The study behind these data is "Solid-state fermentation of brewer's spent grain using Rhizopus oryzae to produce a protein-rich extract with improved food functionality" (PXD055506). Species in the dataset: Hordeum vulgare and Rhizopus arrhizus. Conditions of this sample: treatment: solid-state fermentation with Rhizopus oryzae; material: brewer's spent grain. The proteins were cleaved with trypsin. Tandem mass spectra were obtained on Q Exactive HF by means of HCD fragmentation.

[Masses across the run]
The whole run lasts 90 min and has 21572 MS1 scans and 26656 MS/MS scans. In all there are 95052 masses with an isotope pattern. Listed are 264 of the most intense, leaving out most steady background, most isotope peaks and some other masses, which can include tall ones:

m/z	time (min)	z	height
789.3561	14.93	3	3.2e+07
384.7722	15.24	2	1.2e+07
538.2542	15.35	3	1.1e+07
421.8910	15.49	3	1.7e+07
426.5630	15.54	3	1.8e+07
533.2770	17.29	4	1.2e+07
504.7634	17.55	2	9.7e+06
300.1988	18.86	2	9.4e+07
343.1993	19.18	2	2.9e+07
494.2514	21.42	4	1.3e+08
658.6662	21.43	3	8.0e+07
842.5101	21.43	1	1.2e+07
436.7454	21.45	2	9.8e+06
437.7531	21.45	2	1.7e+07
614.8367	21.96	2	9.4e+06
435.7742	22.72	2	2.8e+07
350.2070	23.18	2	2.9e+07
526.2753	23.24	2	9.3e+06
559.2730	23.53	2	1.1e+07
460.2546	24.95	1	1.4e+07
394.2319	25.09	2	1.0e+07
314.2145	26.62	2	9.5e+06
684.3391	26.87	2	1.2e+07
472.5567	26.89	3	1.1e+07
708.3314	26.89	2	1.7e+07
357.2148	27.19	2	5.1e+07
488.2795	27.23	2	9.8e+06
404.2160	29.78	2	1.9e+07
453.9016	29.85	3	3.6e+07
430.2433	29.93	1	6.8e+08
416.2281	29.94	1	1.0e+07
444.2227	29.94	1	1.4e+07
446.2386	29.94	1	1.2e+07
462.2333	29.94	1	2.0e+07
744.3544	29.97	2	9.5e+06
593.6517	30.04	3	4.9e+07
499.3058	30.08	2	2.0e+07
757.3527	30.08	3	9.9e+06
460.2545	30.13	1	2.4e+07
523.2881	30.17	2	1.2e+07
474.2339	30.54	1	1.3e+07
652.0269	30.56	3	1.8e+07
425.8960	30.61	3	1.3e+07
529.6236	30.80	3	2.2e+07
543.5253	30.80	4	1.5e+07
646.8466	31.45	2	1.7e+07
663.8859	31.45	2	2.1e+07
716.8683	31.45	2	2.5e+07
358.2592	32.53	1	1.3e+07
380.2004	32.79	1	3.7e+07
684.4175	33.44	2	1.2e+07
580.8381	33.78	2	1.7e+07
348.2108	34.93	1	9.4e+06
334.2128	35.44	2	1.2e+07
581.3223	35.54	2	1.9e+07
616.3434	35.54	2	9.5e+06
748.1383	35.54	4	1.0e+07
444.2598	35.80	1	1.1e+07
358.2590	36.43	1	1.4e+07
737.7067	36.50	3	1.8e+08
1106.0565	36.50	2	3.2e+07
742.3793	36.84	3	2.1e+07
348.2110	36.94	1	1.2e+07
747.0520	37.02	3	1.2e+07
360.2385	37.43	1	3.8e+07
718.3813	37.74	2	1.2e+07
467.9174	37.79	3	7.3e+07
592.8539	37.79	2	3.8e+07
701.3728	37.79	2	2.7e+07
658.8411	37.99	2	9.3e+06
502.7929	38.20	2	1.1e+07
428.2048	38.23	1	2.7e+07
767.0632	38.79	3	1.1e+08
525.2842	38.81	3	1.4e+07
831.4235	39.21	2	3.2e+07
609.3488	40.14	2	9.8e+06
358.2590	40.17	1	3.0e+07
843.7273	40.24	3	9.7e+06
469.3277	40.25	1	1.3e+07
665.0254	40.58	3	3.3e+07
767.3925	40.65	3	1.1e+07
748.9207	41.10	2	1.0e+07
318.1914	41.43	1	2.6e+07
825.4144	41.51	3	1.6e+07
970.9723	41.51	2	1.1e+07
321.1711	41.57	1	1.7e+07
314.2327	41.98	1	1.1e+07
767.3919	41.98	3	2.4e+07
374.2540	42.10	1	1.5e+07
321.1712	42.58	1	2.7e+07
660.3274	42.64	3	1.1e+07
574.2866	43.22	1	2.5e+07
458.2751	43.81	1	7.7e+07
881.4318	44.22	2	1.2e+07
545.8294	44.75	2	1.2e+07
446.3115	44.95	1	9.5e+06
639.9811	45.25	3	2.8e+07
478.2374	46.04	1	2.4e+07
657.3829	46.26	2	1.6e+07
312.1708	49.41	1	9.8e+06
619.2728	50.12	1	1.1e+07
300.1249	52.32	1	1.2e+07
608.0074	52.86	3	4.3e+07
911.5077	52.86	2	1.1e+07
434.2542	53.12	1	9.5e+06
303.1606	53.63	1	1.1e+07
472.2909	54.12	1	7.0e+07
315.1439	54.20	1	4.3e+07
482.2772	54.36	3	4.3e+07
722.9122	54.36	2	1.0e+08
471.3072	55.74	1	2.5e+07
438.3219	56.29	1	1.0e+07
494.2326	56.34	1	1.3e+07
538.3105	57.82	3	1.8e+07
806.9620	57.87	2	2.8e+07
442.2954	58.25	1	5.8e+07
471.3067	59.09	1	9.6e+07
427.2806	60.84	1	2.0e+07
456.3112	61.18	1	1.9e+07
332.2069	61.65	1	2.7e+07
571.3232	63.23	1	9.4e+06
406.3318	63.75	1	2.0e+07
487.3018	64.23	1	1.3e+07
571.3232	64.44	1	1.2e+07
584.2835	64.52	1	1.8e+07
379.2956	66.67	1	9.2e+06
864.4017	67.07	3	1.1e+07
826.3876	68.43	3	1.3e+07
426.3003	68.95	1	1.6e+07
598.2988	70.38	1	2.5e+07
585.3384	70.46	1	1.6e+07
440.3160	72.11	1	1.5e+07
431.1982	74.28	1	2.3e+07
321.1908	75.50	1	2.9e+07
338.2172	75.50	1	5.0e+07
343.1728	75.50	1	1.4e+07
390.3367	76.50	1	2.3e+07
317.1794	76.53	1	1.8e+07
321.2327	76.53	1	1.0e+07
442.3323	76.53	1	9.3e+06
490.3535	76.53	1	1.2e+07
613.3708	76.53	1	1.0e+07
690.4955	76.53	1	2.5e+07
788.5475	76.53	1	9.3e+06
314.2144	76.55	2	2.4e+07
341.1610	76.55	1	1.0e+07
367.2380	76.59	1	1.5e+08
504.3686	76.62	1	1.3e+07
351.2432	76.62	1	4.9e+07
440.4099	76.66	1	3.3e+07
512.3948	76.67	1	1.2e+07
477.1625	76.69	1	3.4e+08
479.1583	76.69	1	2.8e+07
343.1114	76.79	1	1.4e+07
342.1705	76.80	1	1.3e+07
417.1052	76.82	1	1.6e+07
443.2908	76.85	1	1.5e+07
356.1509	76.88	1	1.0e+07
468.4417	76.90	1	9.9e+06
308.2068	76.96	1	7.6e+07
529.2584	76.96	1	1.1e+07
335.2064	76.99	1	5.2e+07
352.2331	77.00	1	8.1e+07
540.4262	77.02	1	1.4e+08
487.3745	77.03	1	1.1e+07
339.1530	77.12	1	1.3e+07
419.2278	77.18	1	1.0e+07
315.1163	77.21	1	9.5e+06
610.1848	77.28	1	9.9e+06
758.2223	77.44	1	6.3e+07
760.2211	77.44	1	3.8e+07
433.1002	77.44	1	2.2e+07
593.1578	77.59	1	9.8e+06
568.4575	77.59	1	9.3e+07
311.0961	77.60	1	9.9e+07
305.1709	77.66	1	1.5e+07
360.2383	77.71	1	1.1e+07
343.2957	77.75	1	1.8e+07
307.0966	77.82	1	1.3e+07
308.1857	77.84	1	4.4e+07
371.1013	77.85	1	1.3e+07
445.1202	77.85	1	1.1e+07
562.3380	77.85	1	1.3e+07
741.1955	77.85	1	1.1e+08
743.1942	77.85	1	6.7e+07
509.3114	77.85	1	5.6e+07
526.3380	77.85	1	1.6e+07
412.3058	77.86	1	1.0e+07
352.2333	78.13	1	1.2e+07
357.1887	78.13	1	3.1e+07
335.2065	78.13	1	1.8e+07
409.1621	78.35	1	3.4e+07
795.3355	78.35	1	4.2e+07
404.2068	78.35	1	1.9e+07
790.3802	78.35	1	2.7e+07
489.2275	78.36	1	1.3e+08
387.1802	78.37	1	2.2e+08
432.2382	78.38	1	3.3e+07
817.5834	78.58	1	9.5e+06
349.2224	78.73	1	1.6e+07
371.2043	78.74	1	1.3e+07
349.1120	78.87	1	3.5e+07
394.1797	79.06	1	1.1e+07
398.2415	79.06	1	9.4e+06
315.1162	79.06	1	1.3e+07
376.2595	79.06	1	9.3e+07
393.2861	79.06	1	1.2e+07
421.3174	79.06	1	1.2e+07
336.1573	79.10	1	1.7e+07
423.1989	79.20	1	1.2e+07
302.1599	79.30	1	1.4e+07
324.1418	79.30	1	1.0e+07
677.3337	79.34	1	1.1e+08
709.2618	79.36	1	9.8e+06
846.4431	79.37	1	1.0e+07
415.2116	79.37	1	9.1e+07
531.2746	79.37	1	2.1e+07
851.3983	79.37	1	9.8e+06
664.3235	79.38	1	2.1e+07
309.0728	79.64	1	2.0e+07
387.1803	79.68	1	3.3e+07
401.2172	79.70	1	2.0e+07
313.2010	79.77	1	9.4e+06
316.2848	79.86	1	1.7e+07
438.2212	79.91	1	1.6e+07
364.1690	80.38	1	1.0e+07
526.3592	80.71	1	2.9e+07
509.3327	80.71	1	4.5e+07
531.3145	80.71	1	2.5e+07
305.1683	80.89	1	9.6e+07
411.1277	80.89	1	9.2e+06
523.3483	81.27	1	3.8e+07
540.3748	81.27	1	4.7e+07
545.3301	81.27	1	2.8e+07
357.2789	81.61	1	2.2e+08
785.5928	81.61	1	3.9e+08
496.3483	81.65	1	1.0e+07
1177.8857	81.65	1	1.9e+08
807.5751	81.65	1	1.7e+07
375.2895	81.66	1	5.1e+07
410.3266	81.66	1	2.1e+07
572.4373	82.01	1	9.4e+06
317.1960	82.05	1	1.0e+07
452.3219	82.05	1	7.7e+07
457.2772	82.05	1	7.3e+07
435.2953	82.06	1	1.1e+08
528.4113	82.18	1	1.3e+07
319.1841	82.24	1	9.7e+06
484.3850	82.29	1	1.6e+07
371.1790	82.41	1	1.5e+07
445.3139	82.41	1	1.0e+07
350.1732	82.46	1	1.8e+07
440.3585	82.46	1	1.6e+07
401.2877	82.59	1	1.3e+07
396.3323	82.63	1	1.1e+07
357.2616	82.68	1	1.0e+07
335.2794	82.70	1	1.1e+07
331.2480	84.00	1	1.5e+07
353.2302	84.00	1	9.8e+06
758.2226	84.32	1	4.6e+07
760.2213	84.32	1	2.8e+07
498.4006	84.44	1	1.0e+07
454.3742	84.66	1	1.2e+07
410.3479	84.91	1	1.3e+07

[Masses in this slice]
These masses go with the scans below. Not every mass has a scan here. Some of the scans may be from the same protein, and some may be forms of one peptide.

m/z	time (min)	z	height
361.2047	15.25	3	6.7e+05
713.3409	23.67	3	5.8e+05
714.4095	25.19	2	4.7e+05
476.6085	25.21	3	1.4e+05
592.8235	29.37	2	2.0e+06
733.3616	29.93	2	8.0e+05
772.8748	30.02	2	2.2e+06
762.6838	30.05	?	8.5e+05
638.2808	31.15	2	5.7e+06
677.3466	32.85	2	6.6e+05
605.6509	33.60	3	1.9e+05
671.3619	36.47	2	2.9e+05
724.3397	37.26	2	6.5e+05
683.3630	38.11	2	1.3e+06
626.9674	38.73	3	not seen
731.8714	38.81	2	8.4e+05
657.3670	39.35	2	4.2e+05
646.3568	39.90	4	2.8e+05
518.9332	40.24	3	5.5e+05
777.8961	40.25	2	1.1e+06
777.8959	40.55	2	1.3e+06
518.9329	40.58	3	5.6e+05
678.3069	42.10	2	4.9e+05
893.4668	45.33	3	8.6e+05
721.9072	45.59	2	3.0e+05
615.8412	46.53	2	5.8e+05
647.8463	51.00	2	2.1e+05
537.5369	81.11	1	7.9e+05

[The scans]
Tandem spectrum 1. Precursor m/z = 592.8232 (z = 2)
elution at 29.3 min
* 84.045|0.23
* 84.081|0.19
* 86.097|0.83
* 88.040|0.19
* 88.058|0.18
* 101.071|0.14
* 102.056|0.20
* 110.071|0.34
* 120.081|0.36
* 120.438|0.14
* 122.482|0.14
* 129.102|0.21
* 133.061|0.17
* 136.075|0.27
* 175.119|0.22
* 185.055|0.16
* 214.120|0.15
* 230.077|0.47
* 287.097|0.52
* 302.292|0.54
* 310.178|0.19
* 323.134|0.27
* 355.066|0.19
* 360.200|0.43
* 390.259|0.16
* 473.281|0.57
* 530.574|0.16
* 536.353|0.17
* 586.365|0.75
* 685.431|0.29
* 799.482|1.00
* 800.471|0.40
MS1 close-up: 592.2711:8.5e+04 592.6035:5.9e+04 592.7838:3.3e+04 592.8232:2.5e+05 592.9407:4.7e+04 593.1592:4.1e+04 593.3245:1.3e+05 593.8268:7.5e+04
Best match: DNGVNVIIGQR
Confidence in the match: almost certain, 99%
Fragment matches: [(84.045, "imm(Q-NH3)"), (86.097, "imm(L/I)"), (88.040, "a1"), (101.071, "imm(Q)"), (175.119, "y1"), (214.120, "int(VN)"), (230.077, "b2"), (287.097, "b3"), (360.200, "y3"), (473.281, "y4"), (586.365, "y5"), (685.431, "y6"), (799.482, "y7")]

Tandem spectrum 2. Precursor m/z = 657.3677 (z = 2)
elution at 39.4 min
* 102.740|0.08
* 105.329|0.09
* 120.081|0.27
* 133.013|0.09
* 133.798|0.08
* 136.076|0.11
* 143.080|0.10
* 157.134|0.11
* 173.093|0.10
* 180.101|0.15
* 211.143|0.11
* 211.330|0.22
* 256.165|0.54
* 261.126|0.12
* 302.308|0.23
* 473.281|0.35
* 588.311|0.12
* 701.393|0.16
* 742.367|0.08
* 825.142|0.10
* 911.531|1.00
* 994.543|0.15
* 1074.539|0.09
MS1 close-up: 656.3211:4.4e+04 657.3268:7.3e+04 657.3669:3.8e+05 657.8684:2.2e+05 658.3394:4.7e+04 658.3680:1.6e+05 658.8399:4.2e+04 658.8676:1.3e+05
Best match: AAIM(ox)PLLDLGQR
Confidence in the match: almost certain, 99%
Fragment matches: [(143.080, "b2"), (211.143, "int(PL)"), (256.165, "b3"), (261.126, "int(IM(ox))"), (473.281, "y4"), (588.311, "y5"), (701.393, "y6"), (911.531, "y8")]

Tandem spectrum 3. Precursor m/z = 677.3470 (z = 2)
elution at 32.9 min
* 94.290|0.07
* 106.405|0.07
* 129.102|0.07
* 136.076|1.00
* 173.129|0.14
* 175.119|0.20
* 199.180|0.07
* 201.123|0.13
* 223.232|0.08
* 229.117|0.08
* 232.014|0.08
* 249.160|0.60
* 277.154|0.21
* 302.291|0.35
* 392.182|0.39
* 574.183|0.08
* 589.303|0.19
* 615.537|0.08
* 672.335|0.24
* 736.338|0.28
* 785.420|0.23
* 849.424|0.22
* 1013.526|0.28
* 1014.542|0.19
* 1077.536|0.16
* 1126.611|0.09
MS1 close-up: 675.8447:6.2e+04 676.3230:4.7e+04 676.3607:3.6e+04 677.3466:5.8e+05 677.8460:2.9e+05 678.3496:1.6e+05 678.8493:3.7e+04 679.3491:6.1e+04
Best match: YLDLIM(ox)NSNVR
Confidence in the match: almost certain, 99%
Fragment matches: [(136.076, "imm(Y)"), (175.119, "y1"), (201.123, "int(LD-CO)"), (229.117, "int(LD)"), (249.160, "a2"), (277.154, "b2"), (392.182, "b3"), (589.303, "y5"), (736.338, "y6"), (785.420, "y7-CH4SO"), (849.424, "y7"), (1077.536, "y9")]

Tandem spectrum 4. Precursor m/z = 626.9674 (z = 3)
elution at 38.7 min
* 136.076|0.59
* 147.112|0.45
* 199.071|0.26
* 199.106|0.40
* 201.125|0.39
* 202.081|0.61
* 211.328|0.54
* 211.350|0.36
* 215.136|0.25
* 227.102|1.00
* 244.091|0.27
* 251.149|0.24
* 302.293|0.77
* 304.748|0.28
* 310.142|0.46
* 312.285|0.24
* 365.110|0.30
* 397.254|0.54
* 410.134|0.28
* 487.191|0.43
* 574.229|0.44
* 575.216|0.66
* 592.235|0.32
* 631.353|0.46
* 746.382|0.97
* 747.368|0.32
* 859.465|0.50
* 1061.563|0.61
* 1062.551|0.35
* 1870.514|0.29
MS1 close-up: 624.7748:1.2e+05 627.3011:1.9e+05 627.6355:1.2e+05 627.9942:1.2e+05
Best match: QDSNFPETTLDSFHLK
Confidence in the match: almost certain, 99%
Fragment matches: [(147.112, "y1"), (244.091, "b2"), (397.254, "y3"), (487.191, "int(DSFH)"), (574.229, "b5-H2O"), (592.235, "b5"), (631.353, "y5"), (746.382, "y6"), (859.465, "y7"), (1061.563, "y9")]

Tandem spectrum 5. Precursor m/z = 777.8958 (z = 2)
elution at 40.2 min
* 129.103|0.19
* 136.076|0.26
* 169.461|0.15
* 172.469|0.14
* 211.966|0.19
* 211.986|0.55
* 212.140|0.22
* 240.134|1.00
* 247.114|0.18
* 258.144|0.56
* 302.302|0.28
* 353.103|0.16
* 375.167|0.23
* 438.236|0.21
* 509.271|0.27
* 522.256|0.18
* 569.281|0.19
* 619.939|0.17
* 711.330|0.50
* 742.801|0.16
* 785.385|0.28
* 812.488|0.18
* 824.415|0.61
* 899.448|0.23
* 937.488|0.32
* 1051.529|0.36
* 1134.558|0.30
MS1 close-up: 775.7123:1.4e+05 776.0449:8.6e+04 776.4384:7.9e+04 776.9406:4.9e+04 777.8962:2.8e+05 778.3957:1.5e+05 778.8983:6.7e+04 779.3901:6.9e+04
Best match: GTVVM(ox)NLLSDAYQK
Confidence in the match: almost certain, 99%
Fragment matches: [(129.103, "y1-H2O"), (136.076, "imm(Y)"), (240.134, "b3-H2O"), (258.144, "b3"), (375.167, "int(M(ox)NL)"), (438.236, "y3"), (509.271, "y4"), (711.330, "y6"), (824.415, "y7"), (937.488, "y8"), (1051.529, "y9")]

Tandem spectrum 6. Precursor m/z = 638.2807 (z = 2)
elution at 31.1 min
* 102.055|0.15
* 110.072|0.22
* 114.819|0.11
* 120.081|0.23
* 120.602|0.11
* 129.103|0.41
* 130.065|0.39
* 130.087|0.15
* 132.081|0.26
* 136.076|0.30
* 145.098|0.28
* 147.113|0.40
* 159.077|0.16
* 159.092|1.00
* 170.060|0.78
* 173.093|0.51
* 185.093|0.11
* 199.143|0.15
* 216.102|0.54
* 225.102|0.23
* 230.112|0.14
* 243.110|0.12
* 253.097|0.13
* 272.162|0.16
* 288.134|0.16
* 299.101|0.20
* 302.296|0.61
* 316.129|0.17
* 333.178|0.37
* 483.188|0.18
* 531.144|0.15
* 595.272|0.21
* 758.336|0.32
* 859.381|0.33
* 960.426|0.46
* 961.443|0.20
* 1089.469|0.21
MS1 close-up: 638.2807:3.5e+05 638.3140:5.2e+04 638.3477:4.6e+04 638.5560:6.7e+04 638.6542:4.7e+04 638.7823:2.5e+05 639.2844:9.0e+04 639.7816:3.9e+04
Best match: WETTYFDGEK
Confidence in the match: almost certain, 99%
Fragment matches: [(102.055, "imm(E)"), (120.081, "imm(F)"), (129.103, "y1-H2O"), (130.087, "y1-NH3"), (136.076, "imm(Y)"), (147.113, "y1"), (159.092, "imm(W)"), (288.134, "a2"), (316.129, "b2"), (333.178, "y3"), (483.188, "int(YFDG)"), (595.272, "y5"), (758.336, "y6"), (859.381, "y7"), (960.426, "y8"), (1089.469, "y9")]

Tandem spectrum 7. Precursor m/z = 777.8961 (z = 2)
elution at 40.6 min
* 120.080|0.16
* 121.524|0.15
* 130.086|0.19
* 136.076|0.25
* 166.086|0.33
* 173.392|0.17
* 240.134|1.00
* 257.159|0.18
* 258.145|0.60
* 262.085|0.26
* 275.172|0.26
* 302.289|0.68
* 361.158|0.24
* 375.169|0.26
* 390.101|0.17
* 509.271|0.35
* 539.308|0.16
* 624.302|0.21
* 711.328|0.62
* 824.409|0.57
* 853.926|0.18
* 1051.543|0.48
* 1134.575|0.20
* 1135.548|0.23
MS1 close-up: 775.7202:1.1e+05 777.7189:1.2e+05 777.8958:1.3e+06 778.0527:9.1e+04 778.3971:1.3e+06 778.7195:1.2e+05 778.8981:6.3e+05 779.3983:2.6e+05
Same precursor as scan 5 and at about the same time. The peaks in common include scan 5's b3, y4, y6, y7 and y9.
Best match: GTVVM(ox)NLLSDAYQK
Confidence in the match: almost certain, 99%
Fragment matches: [(130.086, "y1-NH3"), (136.076, "imm(Y)"), (240.134, "b3-H2O"), (257.159, "y2-H2O"), (258.145, "b3"), (262.085, "int(M(ox)N)"), (275.172, "y2"), (375.169, "int(M(ox)NL)"), (509.271, "y4"), (624.302, "y5"), (711.328, "y6"), (824.409, "y7"), (1051.543, "y9"), (1134.575, "y10-CH4SO")]

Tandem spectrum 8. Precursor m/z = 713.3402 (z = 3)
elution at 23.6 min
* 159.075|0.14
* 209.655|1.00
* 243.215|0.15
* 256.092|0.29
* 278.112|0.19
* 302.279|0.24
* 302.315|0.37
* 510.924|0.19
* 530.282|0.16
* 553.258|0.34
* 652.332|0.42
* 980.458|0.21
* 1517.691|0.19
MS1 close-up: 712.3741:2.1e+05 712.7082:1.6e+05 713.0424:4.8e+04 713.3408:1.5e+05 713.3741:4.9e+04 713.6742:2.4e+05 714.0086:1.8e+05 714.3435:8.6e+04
Best match: ASDYNVKPDPADNVVYNEK
Confidence in the match: about even, 60%
Runners-up: something unlisted (about even, 40%)
Fragment matches: [(159.075, "b2"), (256.092, "b3-H2O"), (553.258, "y4"), (652.332, "y5"), (980.458, "y8")]

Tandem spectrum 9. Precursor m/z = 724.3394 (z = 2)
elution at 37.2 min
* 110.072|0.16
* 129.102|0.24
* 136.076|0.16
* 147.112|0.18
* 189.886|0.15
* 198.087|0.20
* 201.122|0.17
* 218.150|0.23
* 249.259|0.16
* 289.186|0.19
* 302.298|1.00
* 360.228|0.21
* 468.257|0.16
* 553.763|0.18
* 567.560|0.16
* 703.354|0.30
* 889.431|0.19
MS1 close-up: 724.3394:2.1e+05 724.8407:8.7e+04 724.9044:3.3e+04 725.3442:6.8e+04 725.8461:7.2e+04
Best match: QSLDDWDLDAAAK
Confidence in the match: almost certain, 99%
Fragment matches: [(129.102, "y1-H2O"), (147.112, "y1"), (198.087, "b2-H2O"), (201.122, "y2-NH3"), (218.150, "y2"), (289.186, "y3"), (360.228, "y4"), (703.354, "y7"), (889.431, "y8")]

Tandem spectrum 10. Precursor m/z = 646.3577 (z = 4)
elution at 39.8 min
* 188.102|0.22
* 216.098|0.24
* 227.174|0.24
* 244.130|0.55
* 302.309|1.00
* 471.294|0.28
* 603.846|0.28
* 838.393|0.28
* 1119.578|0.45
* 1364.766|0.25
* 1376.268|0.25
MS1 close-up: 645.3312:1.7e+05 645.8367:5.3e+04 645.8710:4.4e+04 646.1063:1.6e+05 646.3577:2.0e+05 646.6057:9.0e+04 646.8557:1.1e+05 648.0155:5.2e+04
Best match: NTVVVIHSVGPVLM(ox)PWIDHPNIK via the M+1 peak
Confidence in the match: about even, 60%
Runners-up: something unlisted (about even, 40%)
Fragment matches: [(188.102, "a2"), (216.098, "b2"), (244.130, "int(SVG)"), (471.294, "y4"), (1119.578, "y9")]

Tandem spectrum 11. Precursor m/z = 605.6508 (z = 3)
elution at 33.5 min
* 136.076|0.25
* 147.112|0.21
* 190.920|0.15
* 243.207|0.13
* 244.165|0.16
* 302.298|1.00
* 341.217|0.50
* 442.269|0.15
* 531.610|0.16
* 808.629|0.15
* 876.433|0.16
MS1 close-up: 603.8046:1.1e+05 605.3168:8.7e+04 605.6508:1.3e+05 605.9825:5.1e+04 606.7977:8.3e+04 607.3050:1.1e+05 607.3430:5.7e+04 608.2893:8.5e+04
Best match: IGTDPIDRDIEFTPPK via the M+1 peak
Confidence in the match: highly likely, 90%
Fragment matches: [(147.112, "y1"), (244.165, "y2"), (341.217, "y3"), (442.269, "y4")]

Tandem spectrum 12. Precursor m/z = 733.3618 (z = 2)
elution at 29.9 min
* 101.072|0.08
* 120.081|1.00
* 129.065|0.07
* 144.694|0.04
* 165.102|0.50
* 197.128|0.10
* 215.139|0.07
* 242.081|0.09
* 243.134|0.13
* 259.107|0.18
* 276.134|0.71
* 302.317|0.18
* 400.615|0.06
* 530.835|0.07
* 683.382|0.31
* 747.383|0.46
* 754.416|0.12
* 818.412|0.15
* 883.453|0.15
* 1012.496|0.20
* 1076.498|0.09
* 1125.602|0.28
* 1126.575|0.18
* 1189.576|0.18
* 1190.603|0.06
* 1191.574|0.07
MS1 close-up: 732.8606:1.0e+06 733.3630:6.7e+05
Best match: FQLEEAPSGM(ox)LAR via the M+1 peak
Confidence in the match: more likely than not, 80%
Runners-up: something unlisted (less likely, 20%)
Fragment matches: [(101.072, "imm(Q)"), (120.081, "imm(F)"), (215.139, "int(LE-CO)"), (243.134, "int(LE)"), (259.107, "b2-NH3"), (276.134, "b2"), (683.382, "y7-CH4SO"), (747.383, "y7"), (754.416, "y8-CH4SO"), (818.412, "y8"), (883.453, "y9-CH4SO"), (1012.496, "y10-CH4SO"), (1076.498, "y10"), (1189.576, "y11")]

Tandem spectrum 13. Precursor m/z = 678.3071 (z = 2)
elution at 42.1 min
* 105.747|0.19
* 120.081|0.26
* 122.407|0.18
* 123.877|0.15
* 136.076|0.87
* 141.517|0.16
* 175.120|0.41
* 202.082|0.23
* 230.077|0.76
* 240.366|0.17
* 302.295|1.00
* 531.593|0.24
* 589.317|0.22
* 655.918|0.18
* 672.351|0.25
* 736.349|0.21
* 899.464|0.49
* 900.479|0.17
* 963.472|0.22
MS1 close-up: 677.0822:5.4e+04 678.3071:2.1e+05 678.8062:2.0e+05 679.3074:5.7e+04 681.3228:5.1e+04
Best match: DNYGGIM(ox)LWDR
Confidence in the match: almost certain, 99%
Fragment matches: [(136.076, "imm(Y)"), (175.120, "y1"), (202.082, "a2"), (230.077, "b2"), (589.317, "y4"), (672.351, "y5-CH4SO"), (736.349, "y5"), (963.472, "y8")]

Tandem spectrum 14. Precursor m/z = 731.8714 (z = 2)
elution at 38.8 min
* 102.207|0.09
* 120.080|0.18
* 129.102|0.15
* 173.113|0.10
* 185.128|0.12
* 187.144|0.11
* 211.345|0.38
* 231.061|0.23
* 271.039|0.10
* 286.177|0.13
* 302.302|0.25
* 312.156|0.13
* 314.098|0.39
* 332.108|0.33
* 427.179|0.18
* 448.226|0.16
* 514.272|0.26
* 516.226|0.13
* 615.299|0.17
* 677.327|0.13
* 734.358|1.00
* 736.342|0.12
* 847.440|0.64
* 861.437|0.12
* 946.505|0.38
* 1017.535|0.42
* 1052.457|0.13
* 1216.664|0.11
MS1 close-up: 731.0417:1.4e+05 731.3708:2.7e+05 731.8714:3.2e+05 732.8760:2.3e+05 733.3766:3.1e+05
Best match: DDTIAVLGYGPQGR via the M+1 peak
Confidence in the match: almost certain, 99%
Fragment matches: [(185.128, "int(IA)"), (231.061, "b2"), (286.177, "int(TIA)"), (314.098, "b3-H2O"), (332.108, "b3"), (427.179, "b4-H2O"), (514.272, "y5"), (516.226, "b5"), (615.299, "b6"), (677.327, "y6"), (734.358, "y7"), (847.440, "y8"), (946.505, "y9"), (1017.535, "y10")]

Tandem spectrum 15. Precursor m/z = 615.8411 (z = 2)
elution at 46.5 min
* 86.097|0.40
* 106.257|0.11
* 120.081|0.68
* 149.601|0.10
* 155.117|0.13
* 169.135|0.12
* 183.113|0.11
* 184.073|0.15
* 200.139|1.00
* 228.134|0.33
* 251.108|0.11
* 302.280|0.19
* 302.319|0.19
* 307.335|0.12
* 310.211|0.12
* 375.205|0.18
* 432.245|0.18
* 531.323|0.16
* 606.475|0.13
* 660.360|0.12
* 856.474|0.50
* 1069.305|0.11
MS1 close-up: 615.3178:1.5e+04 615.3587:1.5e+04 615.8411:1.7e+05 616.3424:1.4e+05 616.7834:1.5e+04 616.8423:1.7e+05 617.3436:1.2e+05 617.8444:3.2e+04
Best match: NLFPVLDAVDK
Confidence in the match: highly likely, 90%
Fragment matches: [(86.097, "imm(L/I)"), (120.081, "imm(F)"), (200.139, "a2"), (228.134, "b2"), (310.211, "int(PVL)"), (375.205, "b3"), (432.245, "y4"), (660.360, "y6"), (856.474, "y8")]

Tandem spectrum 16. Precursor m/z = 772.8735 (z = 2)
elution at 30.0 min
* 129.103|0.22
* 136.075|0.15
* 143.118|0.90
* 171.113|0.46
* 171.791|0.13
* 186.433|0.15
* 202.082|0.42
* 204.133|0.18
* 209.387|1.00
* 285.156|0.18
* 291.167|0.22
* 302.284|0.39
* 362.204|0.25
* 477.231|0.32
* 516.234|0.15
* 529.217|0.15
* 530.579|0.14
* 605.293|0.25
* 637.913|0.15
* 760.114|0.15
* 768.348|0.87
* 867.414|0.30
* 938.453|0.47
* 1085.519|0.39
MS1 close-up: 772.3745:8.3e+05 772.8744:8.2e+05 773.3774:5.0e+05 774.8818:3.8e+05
Best match: GINSSFAVYQDASGK via the M+1 peak
Confidence in the match: almost certain, 99%
Fragment matches: [(129.103, "y1-H2O"), (136.075, "imm(Y)"), (143.118, "a2"), (171.113, "b2"), (202.082, "int(NS)"), (204.133, "y2"), (285.156, "b3"), (291.167, "y3"), (362.204, "y4"), (477.231, "y5"), (605.293, "y6"), (768.348, "y7"), (867.414, "y8"), (938.453, "y9"), (1085.519, "y10")]

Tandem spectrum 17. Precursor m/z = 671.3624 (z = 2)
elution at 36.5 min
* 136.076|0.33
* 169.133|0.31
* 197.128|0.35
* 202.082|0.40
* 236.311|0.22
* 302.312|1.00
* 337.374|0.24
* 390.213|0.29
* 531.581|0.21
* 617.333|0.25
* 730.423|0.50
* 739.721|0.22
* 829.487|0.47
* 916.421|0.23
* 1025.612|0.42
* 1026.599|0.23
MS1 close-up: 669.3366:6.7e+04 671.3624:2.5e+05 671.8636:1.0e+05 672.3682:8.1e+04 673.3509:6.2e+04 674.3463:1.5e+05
Best match: SNDPVVIVQGWK
Confidence in the match: almost certain, 99%
Fragment matches: [(169.133, "int(PV-CO)"), (197.128, "int(PV)"), (202.082, "b2"), (390.213, "y3"), (617.333, "y5"), (730.423, "y6"), (829.487, "y7"), (1025.612, "y9")]

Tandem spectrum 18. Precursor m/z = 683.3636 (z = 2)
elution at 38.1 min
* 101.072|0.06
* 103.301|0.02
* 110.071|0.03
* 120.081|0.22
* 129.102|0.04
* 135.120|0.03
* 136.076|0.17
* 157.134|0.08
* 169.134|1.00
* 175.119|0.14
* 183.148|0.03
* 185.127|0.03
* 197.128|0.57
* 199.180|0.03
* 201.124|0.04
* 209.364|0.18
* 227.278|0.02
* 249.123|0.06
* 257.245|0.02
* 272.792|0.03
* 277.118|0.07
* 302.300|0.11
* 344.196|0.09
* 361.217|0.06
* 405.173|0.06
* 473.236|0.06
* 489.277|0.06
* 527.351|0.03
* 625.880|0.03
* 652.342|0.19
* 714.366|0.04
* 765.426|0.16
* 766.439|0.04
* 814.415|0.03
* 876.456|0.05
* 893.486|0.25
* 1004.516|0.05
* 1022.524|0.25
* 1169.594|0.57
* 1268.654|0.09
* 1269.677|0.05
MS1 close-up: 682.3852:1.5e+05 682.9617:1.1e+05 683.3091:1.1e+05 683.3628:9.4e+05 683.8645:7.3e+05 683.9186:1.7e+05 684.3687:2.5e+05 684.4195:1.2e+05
Best match: PVFEQLYQSVR
Confidence in the match: almost certain, 99%
Fragment matches: [(101.072, "imm(Q)"), (120.081, "imm(F)"), (136.076, "imm(Y)"), (169.134, "a2"), (175.119, "y1"), (197.128, "b2"), (249.123, "int(FE-CO)"), (277.118, "int(FE)"), (344.196, "b3"), (361.217, "y3"), (473.236, "b4"), (489.277, "y4"), (652.342, "y5"), (765.426, "y6"), (876.456, "y7-NH3"), (893.486, "y7"), (1004.516, "y8-H2O"), (1022.524, "y8"), (1169.594, "y9"), (1268.654, "y10")]

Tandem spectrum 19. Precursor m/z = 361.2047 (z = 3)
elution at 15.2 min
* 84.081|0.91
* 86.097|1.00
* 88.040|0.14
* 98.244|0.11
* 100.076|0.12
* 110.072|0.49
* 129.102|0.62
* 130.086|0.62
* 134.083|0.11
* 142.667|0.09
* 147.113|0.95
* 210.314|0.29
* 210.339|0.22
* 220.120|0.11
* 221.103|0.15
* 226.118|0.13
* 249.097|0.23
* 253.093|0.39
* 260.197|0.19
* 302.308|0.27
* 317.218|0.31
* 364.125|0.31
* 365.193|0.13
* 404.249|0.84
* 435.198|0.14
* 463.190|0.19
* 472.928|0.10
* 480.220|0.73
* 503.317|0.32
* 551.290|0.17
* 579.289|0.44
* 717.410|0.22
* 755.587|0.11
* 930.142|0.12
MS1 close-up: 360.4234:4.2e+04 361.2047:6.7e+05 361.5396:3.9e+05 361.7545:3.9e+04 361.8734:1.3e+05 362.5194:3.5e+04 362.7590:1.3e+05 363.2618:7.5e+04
Best match: VQHDVVSGLK
Confidence in the match: almost certain, 99%
Fragment matches: [(84.081, "imm(K-NH3)"), (86.097, "imm(L/I)"), (88.040, "imm(D)"), (110.072, "imm(H)"), (129.102, "y1-H2O"), (130.086, "y1-NH3"), (147.113, "y1"), (253.093, "int(HD)"), (260.197, "y2"), (317.218, "y3"), (365.193, "b3"), (404.249, "y4"), (463.190, "b4-NH3"), (480.220, "b4"), (503.317, "y5"), (551.290, "a5"), (579.289, "b5"), (717.410, "y7")]

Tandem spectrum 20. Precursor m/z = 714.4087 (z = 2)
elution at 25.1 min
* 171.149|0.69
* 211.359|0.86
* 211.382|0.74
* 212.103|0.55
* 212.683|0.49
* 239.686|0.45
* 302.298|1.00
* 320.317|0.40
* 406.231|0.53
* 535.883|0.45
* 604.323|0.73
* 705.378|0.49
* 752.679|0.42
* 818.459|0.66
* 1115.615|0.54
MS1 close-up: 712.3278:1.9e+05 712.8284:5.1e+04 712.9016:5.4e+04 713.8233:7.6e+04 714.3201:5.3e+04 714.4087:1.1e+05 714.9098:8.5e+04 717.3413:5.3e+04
Best match: VVNPTVLTPTTGTK
Confidence in the match: highly likely, 90%
Fragment matches: [(171.149, "a2"), (212.103, "int(NP)"), (406.231, "y4"), (604.323, "y6"), (705.378, "y7"), (818.459, "y8"), (1115.615, "y11")]

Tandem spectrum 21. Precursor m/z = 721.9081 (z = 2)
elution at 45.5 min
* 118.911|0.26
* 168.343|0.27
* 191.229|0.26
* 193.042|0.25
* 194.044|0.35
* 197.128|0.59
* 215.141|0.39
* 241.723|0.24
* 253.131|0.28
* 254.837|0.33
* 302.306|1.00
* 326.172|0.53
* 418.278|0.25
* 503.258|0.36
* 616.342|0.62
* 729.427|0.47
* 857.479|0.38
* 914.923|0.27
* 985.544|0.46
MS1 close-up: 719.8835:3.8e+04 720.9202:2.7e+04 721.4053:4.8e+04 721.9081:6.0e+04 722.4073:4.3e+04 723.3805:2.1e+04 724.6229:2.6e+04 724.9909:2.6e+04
Best match: LTELQQLLEQAR via the M+1 peak
Confidence in the match: almost certain, 99%
Fragment matches: [(197.128, "b2-H2O"), (215.141, "b2"), (326.172, "b3-H2O"), (503.258, "y4"), (616.342, "y5"), (729.427, "y6"), (857.479, "y7"), (985.544, "y8")]

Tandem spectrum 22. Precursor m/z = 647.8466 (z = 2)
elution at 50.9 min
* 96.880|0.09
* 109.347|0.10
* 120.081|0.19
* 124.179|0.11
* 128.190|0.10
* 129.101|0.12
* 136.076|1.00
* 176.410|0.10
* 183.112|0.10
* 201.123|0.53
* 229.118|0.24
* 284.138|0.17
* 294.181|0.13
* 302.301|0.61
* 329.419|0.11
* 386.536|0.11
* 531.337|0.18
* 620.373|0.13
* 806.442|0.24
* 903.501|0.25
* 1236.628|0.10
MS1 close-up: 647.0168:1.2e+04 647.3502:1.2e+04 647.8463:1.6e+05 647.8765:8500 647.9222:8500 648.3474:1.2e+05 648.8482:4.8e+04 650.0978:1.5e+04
Best match: EVYPWINVFK
Confidence in the match: almost certain, 99%
Fragment matches: [(120.081, "imm(F)"), (129.101, "y1-H2O"), (136.076, "imm(Y)"), (201.123, "a2"), (229.118, "b2"), (284.138, "int(PW)"), (294.181, "y2"), (620.373, "y5"), (806.442, "y6"), (903.501, "y7")]

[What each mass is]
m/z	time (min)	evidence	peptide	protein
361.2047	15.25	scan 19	VQHDVVSGLK	Bud emergence protein 1 (A0A9P6YJX1)
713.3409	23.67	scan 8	ASDYNVKPDPADNVVYNEK (uncertain)	beta-glucosidase (A0A9P6Y605), if the peptide is right
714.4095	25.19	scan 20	VVNPTVLTPTTGTK	Secreted protein (A0A9P7BRS3)
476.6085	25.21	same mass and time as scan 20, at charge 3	VVNPTVLTPTTGTK	Secreted protein (A0A9P7BRS3)
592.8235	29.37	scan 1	DNGVNVIIGQR	ketol-acid reductoisomerase (NADP(+)) (A0A9P7BRH1)
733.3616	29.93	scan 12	FQLEEAPSGM(ox)LAR via the M+1 peak (uncertain)	Bud emergence protein 1 (A0A9P6YJX1), if the peptide is right
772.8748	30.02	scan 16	GINSSFAVYQDASGK via the M+1 peak	ketol-acid reductoisomerase (NADP(+)) (A0A9P7BRH1)
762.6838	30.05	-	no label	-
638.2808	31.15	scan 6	WETTYFDGEK	Secreted protein (A0A9P7BRS3)
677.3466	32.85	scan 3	YLDLIM(ox)NSNVR	Lysine--tRNA ligase (A0A9P6Y5I6)
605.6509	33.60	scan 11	IGTDPIDRDIEFTPPK via the M+1 peak	Biotin carboxylase (A0A9P6YIG0)
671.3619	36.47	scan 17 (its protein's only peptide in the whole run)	SNDPVVIVQGWK	Pyruvate kinase (A0A9P7BPR3) (rests on one peptide)
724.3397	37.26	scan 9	QSLDDWDLDAAAK	beta-glucosidase (A0A9P6Y605)
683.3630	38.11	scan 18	PVFEQLYQSVR	ketol-acid reductoisomerase (NADP(+)) (A0A9P7BRH1)
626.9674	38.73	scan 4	QDSNFPETTLDSFHLK	beta-glucosidase (A0A9P6Y605)
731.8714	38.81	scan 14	DDTIAVLGYGPQGR via the M+1 peak	ketol-acid reductoisomerase (NADP(+)) (A0A9P7BRH1)
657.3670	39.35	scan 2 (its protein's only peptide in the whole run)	AAIM(ox)PLLDLGQR	Uncharacterized protein (A0A9P6XEK8) (rests on one peptide)
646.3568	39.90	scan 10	NTVVVIHSVGPVLM(ox)PWIDHPNIK via the M+1 peak (uncertain)	beta-glucosidase (A0A9P6Y605), if the peptide is right
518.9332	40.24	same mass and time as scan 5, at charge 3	GTVVM(ox)NLLSDAYQK	ketol-acid reductoisomerase (NADP(+)) (A0A9P7BRH1)
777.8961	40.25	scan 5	GTVVM(ox)NLLSDAYQK	ketol-acid reductoisomerase (NADP(+)) (A0A9P7BRH1)
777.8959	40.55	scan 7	GTVVM(ox)NLLSDAYQK	ketol-acid reductoisomerase (NADP(+)) (A0A9P7BRH1)
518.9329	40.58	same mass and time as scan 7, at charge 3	GTVVM(ox)NLLSDAYQK	ketol-acid reductoisomerase (NADP(+)) (A0A9P7BRH1)
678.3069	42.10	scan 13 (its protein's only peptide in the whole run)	DNYGGIM(ox)LWDR	Predicted protein (F2E4J5) (rests on one peptide)
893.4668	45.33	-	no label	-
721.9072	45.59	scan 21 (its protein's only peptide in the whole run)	LTELQQLLEQAR via the M+1 peak	Eukaryotic translation initiation factor 3 subunit K (A0A9P6YLS4) (rests on one peptide)
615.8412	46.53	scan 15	NLFPVLDAVDK	ketol-acid reductoisomerase (NADP(+)) (A0A9P7BRH1)
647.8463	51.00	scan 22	EVYPWINVFK	Oxidoreductase (A0A9P6Y6P6)
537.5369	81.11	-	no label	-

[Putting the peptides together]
- Scans 1, 5, 7, 14, 15, 16 and 18: 6 peptides of ketol-acid reductoisomerase (NADP(+)) (G6F64_006512, A0A9P7BRH1). These scans cover residues 76-89, 97-107, 125-149, 210-224 and 335-345 of its 396 residues.
- Scans 4 and 9: 2 peptides of beta-glucosidase (G6F51_009058, A0A9P6Y605). These scans cover residues 325-340 and 440-452 of its 725 residues. Scans 8 and 10 may belong here too.
- Scans 6 and 20: 2 peptides of Secreted protein (G6F64_006567, A0A9P7BRS3). These scans cover residues 24-37 and 48-57 of its 135 residues.